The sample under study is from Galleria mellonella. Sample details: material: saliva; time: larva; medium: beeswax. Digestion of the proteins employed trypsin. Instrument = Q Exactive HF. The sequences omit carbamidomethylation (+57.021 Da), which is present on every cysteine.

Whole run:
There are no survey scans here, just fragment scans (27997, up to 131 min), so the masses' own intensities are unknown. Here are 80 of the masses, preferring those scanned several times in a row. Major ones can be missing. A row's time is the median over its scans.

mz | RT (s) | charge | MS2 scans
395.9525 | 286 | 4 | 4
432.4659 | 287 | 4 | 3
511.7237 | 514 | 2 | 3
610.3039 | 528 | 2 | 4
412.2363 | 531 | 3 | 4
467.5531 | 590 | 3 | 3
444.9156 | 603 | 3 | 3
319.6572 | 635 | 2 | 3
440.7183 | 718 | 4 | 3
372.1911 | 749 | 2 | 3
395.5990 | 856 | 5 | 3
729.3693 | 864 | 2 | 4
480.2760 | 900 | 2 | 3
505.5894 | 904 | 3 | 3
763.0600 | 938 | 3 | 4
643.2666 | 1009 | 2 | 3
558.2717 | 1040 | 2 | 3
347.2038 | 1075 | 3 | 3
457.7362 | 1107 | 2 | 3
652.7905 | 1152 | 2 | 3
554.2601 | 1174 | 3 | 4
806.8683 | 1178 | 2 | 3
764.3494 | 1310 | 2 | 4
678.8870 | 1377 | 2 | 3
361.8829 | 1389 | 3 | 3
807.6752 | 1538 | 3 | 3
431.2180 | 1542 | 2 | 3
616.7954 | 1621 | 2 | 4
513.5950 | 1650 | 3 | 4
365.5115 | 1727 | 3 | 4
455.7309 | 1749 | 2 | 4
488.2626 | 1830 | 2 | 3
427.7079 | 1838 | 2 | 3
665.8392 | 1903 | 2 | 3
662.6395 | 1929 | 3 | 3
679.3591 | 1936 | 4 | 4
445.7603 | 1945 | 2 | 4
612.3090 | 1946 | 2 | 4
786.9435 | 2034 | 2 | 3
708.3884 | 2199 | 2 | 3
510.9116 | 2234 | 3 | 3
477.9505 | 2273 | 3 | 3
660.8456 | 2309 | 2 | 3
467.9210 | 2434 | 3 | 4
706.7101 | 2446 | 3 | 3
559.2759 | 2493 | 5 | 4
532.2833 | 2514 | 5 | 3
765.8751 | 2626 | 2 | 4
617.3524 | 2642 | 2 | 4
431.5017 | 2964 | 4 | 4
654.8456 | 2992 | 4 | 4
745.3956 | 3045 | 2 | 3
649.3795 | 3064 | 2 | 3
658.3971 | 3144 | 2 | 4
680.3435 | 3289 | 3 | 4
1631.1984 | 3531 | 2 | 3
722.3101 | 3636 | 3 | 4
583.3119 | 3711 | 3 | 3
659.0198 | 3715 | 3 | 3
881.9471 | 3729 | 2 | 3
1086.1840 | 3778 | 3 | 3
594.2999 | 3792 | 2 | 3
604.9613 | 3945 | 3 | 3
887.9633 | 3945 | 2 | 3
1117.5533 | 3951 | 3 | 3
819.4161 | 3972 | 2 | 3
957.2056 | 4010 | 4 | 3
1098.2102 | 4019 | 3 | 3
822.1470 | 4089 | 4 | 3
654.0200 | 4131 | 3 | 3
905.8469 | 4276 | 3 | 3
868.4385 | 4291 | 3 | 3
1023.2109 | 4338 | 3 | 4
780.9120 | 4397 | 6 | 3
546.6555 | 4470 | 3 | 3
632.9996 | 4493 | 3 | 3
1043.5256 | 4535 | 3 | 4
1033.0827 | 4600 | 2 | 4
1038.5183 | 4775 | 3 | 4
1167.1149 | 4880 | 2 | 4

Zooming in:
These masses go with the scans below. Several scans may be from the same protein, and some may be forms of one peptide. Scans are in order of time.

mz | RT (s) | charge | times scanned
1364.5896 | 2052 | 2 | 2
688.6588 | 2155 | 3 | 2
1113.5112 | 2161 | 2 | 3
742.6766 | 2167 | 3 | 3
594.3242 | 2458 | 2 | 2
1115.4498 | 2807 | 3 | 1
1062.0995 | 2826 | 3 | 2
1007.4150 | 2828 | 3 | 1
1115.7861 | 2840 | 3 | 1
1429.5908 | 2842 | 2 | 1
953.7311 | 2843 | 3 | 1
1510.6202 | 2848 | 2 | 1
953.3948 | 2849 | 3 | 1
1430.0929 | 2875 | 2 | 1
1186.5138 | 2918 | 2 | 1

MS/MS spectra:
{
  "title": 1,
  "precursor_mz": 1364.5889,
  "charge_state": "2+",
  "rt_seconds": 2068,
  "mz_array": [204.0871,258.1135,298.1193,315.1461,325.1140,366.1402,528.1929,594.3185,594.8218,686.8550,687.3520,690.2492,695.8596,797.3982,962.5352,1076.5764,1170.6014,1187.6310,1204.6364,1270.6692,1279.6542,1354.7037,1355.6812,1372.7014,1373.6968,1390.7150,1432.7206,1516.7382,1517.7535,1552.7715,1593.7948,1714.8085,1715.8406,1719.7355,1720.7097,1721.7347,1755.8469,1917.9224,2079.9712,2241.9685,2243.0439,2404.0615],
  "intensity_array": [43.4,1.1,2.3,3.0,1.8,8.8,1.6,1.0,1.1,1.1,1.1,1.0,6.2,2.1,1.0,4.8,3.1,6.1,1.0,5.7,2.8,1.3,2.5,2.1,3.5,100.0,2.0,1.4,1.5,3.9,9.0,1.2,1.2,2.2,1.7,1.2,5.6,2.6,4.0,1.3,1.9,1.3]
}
Putative peptide: not identified

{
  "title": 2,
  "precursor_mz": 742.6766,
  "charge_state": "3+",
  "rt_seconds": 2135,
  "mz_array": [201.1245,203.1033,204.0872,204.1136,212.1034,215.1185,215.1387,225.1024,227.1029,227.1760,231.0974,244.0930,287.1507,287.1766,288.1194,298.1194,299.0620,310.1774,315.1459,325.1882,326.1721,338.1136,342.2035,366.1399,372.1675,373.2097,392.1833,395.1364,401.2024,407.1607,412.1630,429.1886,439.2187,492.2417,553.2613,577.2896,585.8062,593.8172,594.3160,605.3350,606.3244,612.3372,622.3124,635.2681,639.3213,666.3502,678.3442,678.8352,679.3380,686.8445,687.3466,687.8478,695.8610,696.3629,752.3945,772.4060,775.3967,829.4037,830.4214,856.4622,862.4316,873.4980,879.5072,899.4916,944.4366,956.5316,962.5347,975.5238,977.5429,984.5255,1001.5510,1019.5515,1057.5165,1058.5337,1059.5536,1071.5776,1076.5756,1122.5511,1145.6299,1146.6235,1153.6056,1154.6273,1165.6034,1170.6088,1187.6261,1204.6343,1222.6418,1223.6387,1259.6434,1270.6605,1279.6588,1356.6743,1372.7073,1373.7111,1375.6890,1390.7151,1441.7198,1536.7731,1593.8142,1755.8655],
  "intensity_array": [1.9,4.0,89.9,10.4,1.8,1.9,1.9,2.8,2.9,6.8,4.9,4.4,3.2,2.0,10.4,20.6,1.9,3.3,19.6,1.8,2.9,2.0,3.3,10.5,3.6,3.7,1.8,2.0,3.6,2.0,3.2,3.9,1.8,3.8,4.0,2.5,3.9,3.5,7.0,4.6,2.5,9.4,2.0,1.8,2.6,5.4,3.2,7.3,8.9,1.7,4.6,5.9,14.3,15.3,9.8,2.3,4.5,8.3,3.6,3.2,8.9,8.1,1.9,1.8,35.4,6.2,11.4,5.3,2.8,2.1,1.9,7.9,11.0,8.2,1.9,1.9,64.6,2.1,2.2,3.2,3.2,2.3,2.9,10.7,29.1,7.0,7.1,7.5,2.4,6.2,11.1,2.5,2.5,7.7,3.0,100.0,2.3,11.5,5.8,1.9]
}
Putative peptide: WQGGPIFLN[Glycan:HexNAc2Hex3Fuc1]R - 0.90
From: apyrase (Apl, A0A3G1T1Q5)
Peaks accounted for:
204.0872	HexNAc oxonium
212.1034	int GGP
287.1507	a2
298.1194	b2-NH3
315.1459	b2
325.1882	int GGPI
366.1399	HexHexNAc oxonium
372.1675	b3
412.1630	b4-NH3
429.1886	b4
594.3160	Y0++
639.3213	b6
695.8610	Y1++
696.3629	Y1++ isotope
856.4622	y8-NH3
873.4980	y8
899.4916	b8
984.5255	y9-NH3
1001.5510	y9
1187.6261	Y0
1390.7151	Y1
1536.7731	Y1+Fuc
1593.8142	Y2
1755.8655	Y3

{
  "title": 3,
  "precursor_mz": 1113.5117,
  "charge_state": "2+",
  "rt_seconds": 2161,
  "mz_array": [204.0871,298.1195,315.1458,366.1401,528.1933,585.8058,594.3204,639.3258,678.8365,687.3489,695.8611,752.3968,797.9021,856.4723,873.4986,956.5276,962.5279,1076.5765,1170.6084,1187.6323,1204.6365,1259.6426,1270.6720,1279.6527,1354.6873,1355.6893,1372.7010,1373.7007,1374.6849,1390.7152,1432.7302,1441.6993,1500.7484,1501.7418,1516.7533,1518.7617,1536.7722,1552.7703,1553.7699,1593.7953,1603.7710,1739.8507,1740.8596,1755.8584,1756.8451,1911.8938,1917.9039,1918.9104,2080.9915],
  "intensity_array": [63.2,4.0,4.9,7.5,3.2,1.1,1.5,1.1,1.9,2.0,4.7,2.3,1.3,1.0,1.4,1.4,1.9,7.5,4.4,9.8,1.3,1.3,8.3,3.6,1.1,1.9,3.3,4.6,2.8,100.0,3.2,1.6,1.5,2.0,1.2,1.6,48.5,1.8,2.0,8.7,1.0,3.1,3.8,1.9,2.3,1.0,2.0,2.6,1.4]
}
Putative peptide: WQGGPIFLN[Glycan:HexNAc2Hex3Fuc1]R - 0.90
From: apyrase (Apl, A0A3G1T1Q5)
Peaks accounted for:
204.0871	HexNAc oxonium
298.1195	b2-NH3
315.1458	b2
366.1401	HexHexNAc oxonium
528.1933	Hex2HexNAc oxonium
594.3204	Y0++
639.3258	b6
695.8611	Y1++
856.4723	y8-NH3
873.4986	y8
1187.6323	Y0
1390.7152	Y1
1536.7722	Y1+Fuc
1593.7953	Y2
1739.8507	Y2+Fuc
1740.8596	Y2+Fuc isotope
1755.8584	Y3
1917.9039	Y4
1918.9104	Y4 isotope

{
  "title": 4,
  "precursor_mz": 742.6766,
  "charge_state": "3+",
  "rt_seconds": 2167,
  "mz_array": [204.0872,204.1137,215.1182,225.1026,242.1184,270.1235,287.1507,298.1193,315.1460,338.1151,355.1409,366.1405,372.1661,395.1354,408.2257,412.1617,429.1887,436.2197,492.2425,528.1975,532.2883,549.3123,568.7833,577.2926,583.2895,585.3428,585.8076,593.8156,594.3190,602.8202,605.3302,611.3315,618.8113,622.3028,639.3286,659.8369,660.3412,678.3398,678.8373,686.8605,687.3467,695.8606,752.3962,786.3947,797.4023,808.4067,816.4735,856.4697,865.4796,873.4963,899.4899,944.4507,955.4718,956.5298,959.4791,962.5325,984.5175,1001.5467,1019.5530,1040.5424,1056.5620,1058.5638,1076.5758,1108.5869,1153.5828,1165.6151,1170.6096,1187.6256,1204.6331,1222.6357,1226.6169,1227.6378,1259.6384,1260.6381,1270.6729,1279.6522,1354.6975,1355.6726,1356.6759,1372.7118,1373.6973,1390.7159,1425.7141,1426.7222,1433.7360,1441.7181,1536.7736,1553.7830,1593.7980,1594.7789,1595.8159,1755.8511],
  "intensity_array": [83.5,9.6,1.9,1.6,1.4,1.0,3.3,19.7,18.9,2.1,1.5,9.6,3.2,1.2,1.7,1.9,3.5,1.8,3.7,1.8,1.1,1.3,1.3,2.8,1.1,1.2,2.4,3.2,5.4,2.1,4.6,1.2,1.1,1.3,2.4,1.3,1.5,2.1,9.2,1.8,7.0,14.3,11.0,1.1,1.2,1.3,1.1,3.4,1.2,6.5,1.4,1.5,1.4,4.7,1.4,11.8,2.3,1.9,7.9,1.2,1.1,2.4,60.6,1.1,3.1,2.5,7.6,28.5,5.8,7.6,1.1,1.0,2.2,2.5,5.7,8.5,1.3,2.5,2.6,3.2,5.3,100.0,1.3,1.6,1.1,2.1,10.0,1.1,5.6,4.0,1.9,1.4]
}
Putative peptide: WQGGPIFLN[Glycan:HexNAc2Hex3Fuc1]R - 0.90
From: apyrase (Apl, A0A3G1T1Q5)
Peaks accounted for:
204.0872	HexNAc oxonium
287.1507	a2
298.1193	b2-NH3
315.1460	b2
355.1409	b3-NH3
366.1405	HexHexNAc oxonium
372.1661	b3
412.1617	b4-NH3
429.1887	b4
528.1975	Hex2HexNAc oxonium
532.2883	y4-NH3
549.3123	y4
585.3428	int PIFLN
594.3190	Y0++
611.3315	a6
622.3028	b6-NH3
639.3286	b6
695.8606	Y1++
786.3947	b7
797.4023	Y2++
816.4735	y7
856.4697	y8-NH3
873.4963	y8
899.4899	b8
984.5175	y9-NH3
1001.5467	y9
1187.6256	Y0
1390.7159	Y1
1536.7736	Y1+Fuc
1593.7980	Y2
1755.8511	Y3

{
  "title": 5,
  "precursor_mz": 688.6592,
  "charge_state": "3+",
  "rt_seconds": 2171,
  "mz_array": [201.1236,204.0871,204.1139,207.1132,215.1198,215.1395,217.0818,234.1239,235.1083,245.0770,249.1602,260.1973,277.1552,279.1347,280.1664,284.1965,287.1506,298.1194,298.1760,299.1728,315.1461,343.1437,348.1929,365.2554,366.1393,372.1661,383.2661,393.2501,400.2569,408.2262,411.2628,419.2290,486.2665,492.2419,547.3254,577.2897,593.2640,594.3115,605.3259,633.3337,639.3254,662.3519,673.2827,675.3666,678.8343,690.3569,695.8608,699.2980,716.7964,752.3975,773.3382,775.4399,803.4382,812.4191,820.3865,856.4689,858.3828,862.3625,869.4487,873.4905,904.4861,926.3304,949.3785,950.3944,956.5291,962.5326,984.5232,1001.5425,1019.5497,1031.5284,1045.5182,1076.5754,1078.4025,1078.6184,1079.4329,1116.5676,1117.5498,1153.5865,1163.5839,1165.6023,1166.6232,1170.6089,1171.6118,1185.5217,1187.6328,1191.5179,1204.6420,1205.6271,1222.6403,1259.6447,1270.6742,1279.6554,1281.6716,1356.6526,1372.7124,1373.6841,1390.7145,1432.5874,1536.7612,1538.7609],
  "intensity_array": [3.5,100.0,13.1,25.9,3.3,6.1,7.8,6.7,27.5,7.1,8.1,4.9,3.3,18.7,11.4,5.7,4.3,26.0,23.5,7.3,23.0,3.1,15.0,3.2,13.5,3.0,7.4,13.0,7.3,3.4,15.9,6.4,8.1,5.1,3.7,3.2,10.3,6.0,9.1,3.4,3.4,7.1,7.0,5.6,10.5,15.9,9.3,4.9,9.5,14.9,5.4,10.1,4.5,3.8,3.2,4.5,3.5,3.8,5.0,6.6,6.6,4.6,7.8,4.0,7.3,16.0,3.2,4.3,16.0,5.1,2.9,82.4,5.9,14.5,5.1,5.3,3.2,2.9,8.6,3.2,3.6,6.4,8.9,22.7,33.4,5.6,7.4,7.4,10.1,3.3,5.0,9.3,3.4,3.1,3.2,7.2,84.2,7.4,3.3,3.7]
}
Putative peptide: WQGGPIFLN[Glycan:HexNAc2Hex2Fuc1]R - 0.90
From: apyrase (Apl, A0A3G1T1Q5)
Peaks accounted for:
204.0871	HexNAc oxonium
287.1506	a2
298.1194	b2-NH3
315.1461	b2
366.1393	HexHexNAc oxonium
372.1661	b3
594.3115	Y0++
639.3254	b6
695.8608	Y1++
856.4689	y8-NH3
873.4905	y8
984.5232	y9-NH3
1001.5425	y9
1187.6328	Y0
1390.7145	Y1
1536.7612	Y1+Fuc

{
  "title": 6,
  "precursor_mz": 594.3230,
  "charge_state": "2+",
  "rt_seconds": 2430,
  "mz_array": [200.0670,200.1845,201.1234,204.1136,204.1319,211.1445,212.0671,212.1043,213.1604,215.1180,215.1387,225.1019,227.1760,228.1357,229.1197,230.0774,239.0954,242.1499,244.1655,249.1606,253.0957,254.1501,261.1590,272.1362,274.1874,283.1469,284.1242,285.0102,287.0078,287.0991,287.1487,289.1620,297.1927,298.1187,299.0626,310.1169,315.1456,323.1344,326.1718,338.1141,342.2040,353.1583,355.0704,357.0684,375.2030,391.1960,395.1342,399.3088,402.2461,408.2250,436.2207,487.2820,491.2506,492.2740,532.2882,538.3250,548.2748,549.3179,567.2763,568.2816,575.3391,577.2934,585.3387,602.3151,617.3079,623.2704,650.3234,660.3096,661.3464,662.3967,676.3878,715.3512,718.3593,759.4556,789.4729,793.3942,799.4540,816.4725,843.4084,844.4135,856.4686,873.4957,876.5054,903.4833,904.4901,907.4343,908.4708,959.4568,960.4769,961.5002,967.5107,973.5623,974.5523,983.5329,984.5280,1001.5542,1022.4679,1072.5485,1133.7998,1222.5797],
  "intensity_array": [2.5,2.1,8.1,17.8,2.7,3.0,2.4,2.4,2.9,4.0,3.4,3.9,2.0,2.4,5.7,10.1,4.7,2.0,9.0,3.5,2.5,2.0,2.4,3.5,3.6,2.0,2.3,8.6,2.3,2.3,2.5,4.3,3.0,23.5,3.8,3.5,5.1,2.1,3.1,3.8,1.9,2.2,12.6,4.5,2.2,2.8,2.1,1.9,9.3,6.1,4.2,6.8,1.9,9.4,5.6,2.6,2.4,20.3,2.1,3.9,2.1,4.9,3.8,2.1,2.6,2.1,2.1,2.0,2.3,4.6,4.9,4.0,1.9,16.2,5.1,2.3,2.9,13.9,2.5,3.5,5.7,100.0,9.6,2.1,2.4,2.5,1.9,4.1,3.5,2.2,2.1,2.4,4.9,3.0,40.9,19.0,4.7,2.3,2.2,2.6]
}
Putative peptide: WQGGPIFLNR - 0.99
From: apyrase (Apl, A0A3G1T1Q5)
Peaks accounted for:
211.1445	int PI
212.1043	int GGP
228.1357	int LN
261.1590	int IF
272.1362	y2-NH3
287.1487	a2
289.1620	y2
298.1187	b2-NH3
315.1456	b2
375.2030	int FLN
402.2461	y3
532.2882	y4-NH3
549.3179	y4
585.3387	int PIFLN
662.3967	y5
759.4556	y6
799.4540	y7-NH3
816.4725	y7
856.4686	y8-NH3
873.4957	y8
984.5280	y9-NH3
1001.5542	y9

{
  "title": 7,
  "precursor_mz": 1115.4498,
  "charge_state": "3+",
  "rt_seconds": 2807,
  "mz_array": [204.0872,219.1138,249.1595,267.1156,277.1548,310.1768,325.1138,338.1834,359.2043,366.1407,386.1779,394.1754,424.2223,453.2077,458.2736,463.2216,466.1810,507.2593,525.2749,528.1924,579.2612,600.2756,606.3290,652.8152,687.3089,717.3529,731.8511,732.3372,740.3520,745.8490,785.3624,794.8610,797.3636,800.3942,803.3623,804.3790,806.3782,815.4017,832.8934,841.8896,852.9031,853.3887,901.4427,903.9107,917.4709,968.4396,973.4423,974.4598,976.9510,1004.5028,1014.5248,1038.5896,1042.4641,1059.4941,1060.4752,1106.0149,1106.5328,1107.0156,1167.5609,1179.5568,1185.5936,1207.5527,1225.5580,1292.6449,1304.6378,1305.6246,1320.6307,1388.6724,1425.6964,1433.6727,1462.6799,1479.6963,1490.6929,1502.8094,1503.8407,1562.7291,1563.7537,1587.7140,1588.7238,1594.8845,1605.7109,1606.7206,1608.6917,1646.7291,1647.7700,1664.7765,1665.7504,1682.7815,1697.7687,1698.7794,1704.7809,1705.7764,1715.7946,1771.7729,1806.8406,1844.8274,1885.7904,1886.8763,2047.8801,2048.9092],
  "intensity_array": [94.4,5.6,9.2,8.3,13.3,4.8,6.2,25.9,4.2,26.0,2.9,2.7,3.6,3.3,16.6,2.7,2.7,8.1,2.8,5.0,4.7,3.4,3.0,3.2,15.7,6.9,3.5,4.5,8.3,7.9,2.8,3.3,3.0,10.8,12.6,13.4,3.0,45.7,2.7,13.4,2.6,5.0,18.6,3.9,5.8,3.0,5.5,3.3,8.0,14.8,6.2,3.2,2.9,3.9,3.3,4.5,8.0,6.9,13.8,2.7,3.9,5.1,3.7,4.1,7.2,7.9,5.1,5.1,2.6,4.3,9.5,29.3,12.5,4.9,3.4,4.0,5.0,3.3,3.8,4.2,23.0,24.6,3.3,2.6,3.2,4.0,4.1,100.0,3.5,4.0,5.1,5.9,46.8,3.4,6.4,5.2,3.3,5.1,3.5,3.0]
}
Putative peptide: YMGN[Glycan:HexNAc2Hex9]LTLSFDYR - 0.90
From: apyrase (Apl, A0A3G1T1Q5)
Peaks accounted for:
204.0872	HexNAc oxonium
267.1156	a2
338.1834	y2
366.1407	HexHexNAc oxonium
453.2077	y3
463.2216	int LSFD
466.1810	b4
528.1924	Hex2HexNAc oxonium
579.2612	b5
600.2756	y4
687.3089	y5
740.3520	Y0++
800.3942	y6
841.8896	Y1++
901.4427	y7
1014.5248	y8
1185.5936	y10
1479.6963	Y0
1682.7815	Y1
2047.8801	Y3

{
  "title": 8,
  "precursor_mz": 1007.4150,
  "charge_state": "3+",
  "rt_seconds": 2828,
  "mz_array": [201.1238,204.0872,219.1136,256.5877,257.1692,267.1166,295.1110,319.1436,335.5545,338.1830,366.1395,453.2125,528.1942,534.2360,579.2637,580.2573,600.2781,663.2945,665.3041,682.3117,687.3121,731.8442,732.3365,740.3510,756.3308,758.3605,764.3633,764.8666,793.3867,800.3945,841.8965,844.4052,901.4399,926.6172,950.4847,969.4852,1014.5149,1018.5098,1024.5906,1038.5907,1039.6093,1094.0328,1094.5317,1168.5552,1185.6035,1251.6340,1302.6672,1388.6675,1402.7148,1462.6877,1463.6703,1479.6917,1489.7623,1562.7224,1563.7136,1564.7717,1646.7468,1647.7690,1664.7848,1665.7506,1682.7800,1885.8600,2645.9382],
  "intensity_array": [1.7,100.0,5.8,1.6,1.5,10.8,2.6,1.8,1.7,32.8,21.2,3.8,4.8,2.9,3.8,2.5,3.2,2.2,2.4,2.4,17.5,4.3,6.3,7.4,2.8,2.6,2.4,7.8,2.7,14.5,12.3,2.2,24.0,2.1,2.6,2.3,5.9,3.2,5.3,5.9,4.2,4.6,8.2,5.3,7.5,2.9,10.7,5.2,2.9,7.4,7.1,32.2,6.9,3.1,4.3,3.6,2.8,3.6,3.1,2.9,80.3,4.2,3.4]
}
Putative peptide: YMGN[Glycan:HexNAc2Hex7]LTLSFDYR - 0.90
From: apyrase (Apl, A0A3G1T1Q5)
Peaks accounted for:
201.1238	int LS
204.0872	HexNAc oxonium
267.1166	a2
295.1110	b2
338.1830	y2
366.1395	HexHexNAc oxonium
453.2125	y3
528.1942	Hex2HexNAc oxonium
579.2637	b5
600.2781	y4
687.3121	y5
740.3510	Y0++
793.3867	b7
800.3945	y6
841.8965	Y1++
901.4399	y7
1014.5149	y8
1168.5552	y10-NH3
1185.6035	y10
1479.6917	Y0
1682.7800	Y1
1885.8600	Y2

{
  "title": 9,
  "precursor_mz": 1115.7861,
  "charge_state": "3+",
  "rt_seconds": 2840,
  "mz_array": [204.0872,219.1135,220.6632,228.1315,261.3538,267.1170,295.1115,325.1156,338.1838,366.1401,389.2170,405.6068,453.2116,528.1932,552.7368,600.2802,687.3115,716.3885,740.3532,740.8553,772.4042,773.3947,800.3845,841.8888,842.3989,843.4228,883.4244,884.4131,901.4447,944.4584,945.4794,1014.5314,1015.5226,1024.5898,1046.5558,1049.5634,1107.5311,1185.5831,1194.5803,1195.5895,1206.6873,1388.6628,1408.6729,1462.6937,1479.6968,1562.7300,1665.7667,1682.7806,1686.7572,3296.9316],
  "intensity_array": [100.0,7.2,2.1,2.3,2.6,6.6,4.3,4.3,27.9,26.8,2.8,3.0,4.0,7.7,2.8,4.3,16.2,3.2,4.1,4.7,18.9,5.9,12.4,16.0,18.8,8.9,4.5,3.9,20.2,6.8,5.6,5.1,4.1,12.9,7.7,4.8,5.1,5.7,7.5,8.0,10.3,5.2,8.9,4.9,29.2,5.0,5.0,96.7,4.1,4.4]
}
Putative peptide: YMGN[Glycan:HexNAc2Hex9]LTLSFDYR with an M+1 precursor - 0.90
From: apyrase (Apl, A0A3G1T1Q5)
Peaks accounted for:
204.0872	HexNAc oxonium
267.1170	a2
295.1115	b2
338.1838	y2
366.1401	HexHexNAc oxonium
453.2116	y3
528.1932	Hex2HexNAc oxonium
600.2802	y4
687.3115	y5
740.3532	Y0++
740.8553	Y0++ isotope
841.8888	Y1++
883.4244	y7-H2O
884.4131	y7-NH3
901.4447	y7
1014.5314	y8
1185.5831	y10
1479.6968	Y0
1682.7806	Y1

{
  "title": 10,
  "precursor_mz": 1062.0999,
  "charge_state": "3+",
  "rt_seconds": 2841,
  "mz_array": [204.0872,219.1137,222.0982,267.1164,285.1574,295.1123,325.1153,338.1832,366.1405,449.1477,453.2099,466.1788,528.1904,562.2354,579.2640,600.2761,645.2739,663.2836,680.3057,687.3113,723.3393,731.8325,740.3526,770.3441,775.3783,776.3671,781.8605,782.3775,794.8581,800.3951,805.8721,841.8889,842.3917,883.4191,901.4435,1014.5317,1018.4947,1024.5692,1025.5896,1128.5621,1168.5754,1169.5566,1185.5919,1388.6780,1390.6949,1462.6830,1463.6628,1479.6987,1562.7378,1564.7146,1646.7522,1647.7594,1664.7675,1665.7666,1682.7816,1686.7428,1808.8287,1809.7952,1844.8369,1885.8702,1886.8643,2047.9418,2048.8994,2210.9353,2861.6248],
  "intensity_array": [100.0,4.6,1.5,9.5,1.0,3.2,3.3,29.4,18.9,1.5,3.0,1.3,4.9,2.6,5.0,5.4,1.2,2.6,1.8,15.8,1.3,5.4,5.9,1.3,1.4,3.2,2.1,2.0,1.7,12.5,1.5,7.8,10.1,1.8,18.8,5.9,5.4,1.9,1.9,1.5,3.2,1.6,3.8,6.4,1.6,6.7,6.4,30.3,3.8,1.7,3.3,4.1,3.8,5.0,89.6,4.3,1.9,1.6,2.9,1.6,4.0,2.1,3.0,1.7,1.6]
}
Putative peptide: YMGN[Glycan:HexNAc2Hex8]LTLSFDYR with an M+2 precursor - 0.90
From: apyrase (Apl, A0A3G1T1Q5)
Peaks accounted for:
204.0872	HexNAc oxonium
267.1164	a2
285.1574	int GNL
295.1123	b2
338.1832	y2
366.1405	HexHexNAc oxonium
449.1477	b4-NH3
453.2099	y3
466.1788	b4
528.1904	Hex2HexNAc oxonium
562.2354	b5-NH3
579.2640	b5
600.2761	y4
663.2836	b6-NH3
680.3057	b6
687.3113	y5
740.3526	Y0++
775.3783	b7-H2O
776.3671	b7-NH3
782.3775	y6-H2O
800.3951	y6
841.8889	Y1++
842.3917	Y1++ isotope
901.4435	y7
1014.5317	y8
1128.5621	y9
1168.5754	y10-NH3
1185.5919	y10
1479.6987	Y0
1682.7816	Y1
1885.8702	Y2
1886.8643	Y2 isotope

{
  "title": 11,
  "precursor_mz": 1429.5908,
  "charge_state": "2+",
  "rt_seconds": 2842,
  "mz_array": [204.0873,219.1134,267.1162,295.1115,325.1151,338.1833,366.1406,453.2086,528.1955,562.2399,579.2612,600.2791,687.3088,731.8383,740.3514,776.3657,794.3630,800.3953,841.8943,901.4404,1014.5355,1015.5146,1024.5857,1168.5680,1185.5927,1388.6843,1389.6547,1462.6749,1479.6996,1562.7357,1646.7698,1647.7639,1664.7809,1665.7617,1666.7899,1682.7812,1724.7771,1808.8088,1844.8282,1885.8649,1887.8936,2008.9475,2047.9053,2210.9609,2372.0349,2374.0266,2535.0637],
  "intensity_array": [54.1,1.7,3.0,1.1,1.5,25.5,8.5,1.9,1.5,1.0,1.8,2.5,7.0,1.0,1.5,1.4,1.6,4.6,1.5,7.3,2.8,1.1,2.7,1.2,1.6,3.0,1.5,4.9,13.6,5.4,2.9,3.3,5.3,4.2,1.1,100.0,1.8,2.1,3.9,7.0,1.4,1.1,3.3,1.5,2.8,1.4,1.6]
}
Putative peptide: YMGN[Glycan:HexNAc2Hex6]LTLSFDYR - 0.90
From: apyrase (Apl, A0A3G1T1Q5)
Peaks accounted for:
204.0873	HexNAc oxonium
267.1162	a2
295.1115	b2
338.1833	y2
366.1406	HexHexNAc oxonium
453.2086	y3
528.1955	Hex2HexNAc oxonium
562.2399	b5-NH3
579.2612	b5
600.2791	y4
687.3088	y5
740.3514	Y0++
776.3657	b7-NH3
800.3953	y6
841.8943	Y1++
901.4404	y7
1014.5355	y8
1168.5680	y10-NH3
1185.5927	y10
1479.6996	Y0
1682.7812	Y1
1885.8649	Y2
2047.9053	Y3
2372.0349	Y5

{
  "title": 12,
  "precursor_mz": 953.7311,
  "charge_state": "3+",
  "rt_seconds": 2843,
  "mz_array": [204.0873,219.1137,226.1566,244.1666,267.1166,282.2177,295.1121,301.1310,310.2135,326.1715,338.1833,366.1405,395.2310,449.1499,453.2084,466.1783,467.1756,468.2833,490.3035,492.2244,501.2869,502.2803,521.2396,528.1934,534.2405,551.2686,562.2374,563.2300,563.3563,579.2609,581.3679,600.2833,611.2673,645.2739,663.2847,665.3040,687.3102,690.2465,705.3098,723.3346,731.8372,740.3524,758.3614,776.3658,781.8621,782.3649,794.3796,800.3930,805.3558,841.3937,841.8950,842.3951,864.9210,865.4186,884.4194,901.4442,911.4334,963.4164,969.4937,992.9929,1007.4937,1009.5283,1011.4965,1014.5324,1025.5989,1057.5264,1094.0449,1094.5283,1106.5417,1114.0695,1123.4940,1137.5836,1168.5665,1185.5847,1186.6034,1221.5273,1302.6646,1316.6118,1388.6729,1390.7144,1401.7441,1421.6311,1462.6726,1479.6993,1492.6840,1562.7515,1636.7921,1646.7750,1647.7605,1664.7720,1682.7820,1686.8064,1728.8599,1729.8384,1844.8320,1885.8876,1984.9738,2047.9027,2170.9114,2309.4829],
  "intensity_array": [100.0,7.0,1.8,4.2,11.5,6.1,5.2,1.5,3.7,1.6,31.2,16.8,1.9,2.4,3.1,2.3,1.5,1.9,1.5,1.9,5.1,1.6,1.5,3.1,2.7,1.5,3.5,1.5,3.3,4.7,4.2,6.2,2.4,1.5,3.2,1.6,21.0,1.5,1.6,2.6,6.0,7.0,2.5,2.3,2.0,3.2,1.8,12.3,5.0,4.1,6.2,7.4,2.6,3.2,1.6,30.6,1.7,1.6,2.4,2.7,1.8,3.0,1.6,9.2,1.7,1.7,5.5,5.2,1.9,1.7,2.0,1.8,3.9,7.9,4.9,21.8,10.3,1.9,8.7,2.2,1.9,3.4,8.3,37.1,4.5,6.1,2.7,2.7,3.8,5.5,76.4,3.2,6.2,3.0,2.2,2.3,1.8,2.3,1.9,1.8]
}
Putative peptide: YMGN[Glycan:HexNAc2Hex6]LTLSFDYR with an M+1 precursor - 0.90
From: apyrase (Apl, A0A3G1T1Q5)
Peaks accounted for:
204.0873	HexNAc oxonium
267.1166	a2
295.1121	b2
338.1833	y2
366.1405	HexHexNAc oxonium
449.1499	b4-NH3
453.2084	y3
466.1783	b4
528.1934	Hex2HexNAc oxonium
551.2686	a5
562.2374	b5-NH3
579.2609	b5
600.2833	y4
663.2847	b6-NH3
687.3102	y5
740.3524	Y0++
776.3658	b7-NH3
800.3930	y6
841.8950	Y1++
842.3951	Y1++ isotope
884.4194	y7-NH3
901.4442	y7
1014.5324	y8
1168.5665	y10-NH3
1185.5847	y10
1316.6118	y11
1479.6993	Y0
1682.7820	Y1
1885.8876	Y2
2047.9027	Y3

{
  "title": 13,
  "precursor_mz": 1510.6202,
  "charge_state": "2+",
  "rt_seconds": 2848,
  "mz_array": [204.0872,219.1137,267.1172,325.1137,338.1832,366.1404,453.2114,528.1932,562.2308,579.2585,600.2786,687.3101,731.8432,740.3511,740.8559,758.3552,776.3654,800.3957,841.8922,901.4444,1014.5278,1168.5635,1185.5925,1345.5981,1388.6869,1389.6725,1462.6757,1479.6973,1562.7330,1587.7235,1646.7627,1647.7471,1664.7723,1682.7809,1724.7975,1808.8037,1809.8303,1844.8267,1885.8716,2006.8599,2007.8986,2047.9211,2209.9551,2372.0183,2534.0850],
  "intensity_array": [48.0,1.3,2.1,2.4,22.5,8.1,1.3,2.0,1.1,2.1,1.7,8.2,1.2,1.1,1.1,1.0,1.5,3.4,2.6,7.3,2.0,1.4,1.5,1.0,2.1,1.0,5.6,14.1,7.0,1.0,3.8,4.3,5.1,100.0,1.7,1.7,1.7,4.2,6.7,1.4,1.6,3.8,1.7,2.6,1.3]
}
Putative peptide: YMGN[Glycan:HexNAc2Hex7]LTLSFDYR - 0.90
From: apyrase (Apl, A0A3G1T1Q5)
Peaks accounted for:
204.0872	HexNAc oxonium
267.1172	a2
338.1832	y2
366.1404	HexHexNAc oxonium
453.2114	y3
528.1932	Hex2HexNAc oxonium
562.2308	b5-NH3
579.2585	b5
600.2786	y4
687.3101	y5
740.3511	Y0++
740.8559	Y0++ isotope
776.3654	b7-NH3
800.3957	y6
841.8922	Y1++
901.4444	y7
1014.5278	y8
1168.5635	y10-NH3
1185.5925	y10
1479.6973	Y0
1682.7809	Y1
1885.8716	Y2
2047.9211	Y3
2209.9551	Y4
2372.0183	Y5

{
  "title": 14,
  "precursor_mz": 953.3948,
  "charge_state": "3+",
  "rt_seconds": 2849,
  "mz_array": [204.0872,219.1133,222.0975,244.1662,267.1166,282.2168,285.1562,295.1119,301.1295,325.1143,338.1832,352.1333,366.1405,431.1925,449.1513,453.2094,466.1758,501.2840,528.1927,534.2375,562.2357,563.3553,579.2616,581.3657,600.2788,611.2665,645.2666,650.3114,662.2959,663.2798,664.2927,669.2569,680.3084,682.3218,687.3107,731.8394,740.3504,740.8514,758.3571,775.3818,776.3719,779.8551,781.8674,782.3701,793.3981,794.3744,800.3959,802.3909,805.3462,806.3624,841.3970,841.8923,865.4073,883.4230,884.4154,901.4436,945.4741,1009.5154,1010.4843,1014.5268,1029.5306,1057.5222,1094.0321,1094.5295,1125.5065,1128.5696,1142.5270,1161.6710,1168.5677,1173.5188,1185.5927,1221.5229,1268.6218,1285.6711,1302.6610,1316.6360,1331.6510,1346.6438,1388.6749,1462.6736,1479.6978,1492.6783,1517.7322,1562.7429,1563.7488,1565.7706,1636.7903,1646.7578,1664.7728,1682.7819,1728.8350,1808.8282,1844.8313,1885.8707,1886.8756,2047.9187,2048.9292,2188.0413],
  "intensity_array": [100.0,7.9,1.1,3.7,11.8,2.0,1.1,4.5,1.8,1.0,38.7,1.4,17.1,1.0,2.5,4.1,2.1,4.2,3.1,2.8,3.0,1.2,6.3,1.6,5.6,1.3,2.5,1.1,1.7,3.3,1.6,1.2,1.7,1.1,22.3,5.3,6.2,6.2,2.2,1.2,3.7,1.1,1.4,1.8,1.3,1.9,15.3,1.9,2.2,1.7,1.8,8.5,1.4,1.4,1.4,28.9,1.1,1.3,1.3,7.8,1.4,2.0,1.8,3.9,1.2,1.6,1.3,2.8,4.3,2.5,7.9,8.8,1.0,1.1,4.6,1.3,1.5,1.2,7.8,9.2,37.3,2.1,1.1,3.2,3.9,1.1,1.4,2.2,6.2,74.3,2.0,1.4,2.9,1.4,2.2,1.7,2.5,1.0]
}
Putative peptide: YMGN[Glycan:HexNAc2Hex6]LTLSFDYR - 0.90
From: apyrase (Apl, A0A3G1T1Q5)
Peaks accounted for:
204.0872	HexNAc oxonium
267.1166	a2
285.1562	int GNL
295.1119	b2
338.1832	y2
352.1333	b3
366.1405	HexHexNAc oxonium
449.1513	b4-NH3
453.2094	y3
466.1758	b4
528.1927	Hex2HexNAc oxonium
562.2357	b5-NH3
579.2616	b5
600.2788	y4
650.3114	y11-NH3++
662.2959	b6-H2O
663.2798	b6-NH3
680.3084	b6
687.3107	y5
740.3504	Y0++
740.8514	Y0++ isotope
775.3818	b7-H2O
776.3719	b7-NH3
793.3981	b7
800.3959	y6
841.8923	Y1++
884.4154	y7-NH3
901.4436	y7
1014.5268	y8
1128.5696	y9
1142.5270	b10
1168.5677	y10-NH3
1185.5927	y10
1316.6360	y11
1479.6978	Y0
1682.7819	Y1
1885.8707	Y2
1886.8756	Y2 isotope
2047.9187	Y3
2048.9292	Y3 isotope

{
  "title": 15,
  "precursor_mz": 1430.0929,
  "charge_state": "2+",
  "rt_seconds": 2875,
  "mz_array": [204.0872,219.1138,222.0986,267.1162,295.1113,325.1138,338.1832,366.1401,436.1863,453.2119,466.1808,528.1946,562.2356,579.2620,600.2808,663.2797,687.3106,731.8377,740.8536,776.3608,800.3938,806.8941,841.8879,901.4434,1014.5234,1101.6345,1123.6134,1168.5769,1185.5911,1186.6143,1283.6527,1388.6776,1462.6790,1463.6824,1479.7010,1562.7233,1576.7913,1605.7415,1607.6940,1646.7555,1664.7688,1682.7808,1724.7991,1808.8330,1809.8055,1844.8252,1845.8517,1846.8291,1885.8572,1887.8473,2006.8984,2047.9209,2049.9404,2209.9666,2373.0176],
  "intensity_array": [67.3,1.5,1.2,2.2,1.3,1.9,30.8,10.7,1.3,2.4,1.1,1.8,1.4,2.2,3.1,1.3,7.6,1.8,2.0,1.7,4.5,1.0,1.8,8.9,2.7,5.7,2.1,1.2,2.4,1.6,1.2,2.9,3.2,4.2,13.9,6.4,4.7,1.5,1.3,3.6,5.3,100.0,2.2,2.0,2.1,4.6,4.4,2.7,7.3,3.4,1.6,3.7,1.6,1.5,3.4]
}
Putative peptide: YMGN[Glycan:HexNAc2Hex6]LTLSFDYR with an M+1 precursor - 0.90
From: apyrase (Apl, A0A3G1T1Q5)
Peaks accounted for:
204.0872	HexNAc oxonium
267.1162	a2
295.1113	b2
338.1832	y2
366.1401	HexHexNAc oxonium
436.1863	y3-NH3
453.2119	y3
466.1808	b4
528.1946	Hex2HexNAc oxonium
562.2356	b5-NH3
579.2620	b5
600.2808	y4
663.2797	b6-NH3
687.3106	y5
776.3608	b7-NH3
800.3938	y6
841.8879	Y1++
901.4434	y7
1014.5234	y8
1168.5769	y10-NH3
1185.5911	y10
1479.7010	Y0
1682.7808	Y1
1885.8572	Y2
2047.9209	Y3
2209.9666	Y4

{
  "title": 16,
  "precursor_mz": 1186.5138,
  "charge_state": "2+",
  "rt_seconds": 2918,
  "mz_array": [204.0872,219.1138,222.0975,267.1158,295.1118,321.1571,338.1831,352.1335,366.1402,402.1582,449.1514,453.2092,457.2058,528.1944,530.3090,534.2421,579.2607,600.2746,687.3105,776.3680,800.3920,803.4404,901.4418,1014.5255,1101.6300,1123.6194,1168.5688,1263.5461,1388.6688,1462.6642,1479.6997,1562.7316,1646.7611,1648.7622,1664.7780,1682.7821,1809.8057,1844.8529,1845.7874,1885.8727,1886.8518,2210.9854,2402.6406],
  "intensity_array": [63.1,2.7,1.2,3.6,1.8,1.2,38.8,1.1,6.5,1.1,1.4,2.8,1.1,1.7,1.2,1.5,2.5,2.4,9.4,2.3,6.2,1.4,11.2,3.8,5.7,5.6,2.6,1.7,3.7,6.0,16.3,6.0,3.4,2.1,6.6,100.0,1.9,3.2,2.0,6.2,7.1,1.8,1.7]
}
Putative peptide: YMGN[Glycan:HexNAc2Hex3]LTLSFDYR - 0.90
From: apyrase (Apl, A0A3G1T1Q5)
Peaks accounted for:
204.0872	HexNAc oxonium
267.1158	a2
295.1118	b2
321.1571	y2-NH3
338.1831	y2
352.1335	b3
366.1402	HexHexNAc oxonium
449.1514	b4-NH3
453.2092	y3
528.1944	Hex2HexNAc oxonium
579.2607	b5
600.2746	y4
687.3105	y5
776.3680	b7-NH3
800.3920	y6
901.4418	y7
1014.5255	y8
1168.5688	y10-NH3
1479.6997	Y0
1682.7821	Y1

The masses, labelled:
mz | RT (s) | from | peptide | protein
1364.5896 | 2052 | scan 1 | not assigned | -
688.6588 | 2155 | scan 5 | WQGGPIFLN[Glycan:HexNAc2Hex2Fuc1]R | Apl
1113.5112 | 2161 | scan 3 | WQGGPIFLN[Glycan:HexNAc2Hex3Fuc1]R | Apl
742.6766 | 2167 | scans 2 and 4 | WQGGPIFLN[Glycan:HexNAc2Hex3Fuc1]R | Apl
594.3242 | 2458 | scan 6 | WQGGPIFLNR | Apl
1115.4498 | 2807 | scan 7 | YMGN[Glycan:HexNAc2Hex9]LTLSFDYR | Apl
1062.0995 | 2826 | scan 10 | YMGN[Glycan:HexNAc2Hex8]LTLSFDYR with an M+2 precursor | Apl
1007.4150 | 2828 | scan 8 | YMGN[Glycan:HexNAc2Hex7]LTLSFDYR | Apl
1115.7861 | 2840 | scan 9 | YMGN[Glycan:HexNAc2Hex9]LTLSFDYR with an M+1 precursor | Apl
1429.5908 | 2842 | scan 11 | YMGN[Glycan:HexNAc2Hex6]LTLSFDYR | Apl
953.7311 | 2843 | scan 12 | YMGN[Glycan:HexNAc2Hex6]LTLSFDYR with an M+1 precursor | Apl
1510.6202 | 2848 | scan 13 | YMGN[Glycan:HexNAc2Hex7]LTLSFDYR | Apl
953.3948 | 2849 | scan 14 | YMGN[Glycan:HexNAc2Hex6]LTLSFDYR | Apl
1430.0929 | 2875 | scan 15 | YMGN[Glycan:HexNAc2Hex6]LTLSFDYR with an M+1 precursor | Apl
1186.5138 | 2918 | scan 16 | YMGN[Glycan:HexNAc2Hex3]LTLSFDYR | Apl

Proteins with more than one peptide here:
- Scans 2, 3, 4, 5, 6, 7, 8, 9, 10, 11, 12, 13, 14, 15 and 16: 2 peptides of apyrase (Apl, A0A3G1T1Q5). These scans cover residues 290-301 and 307-316 of its 545 residues.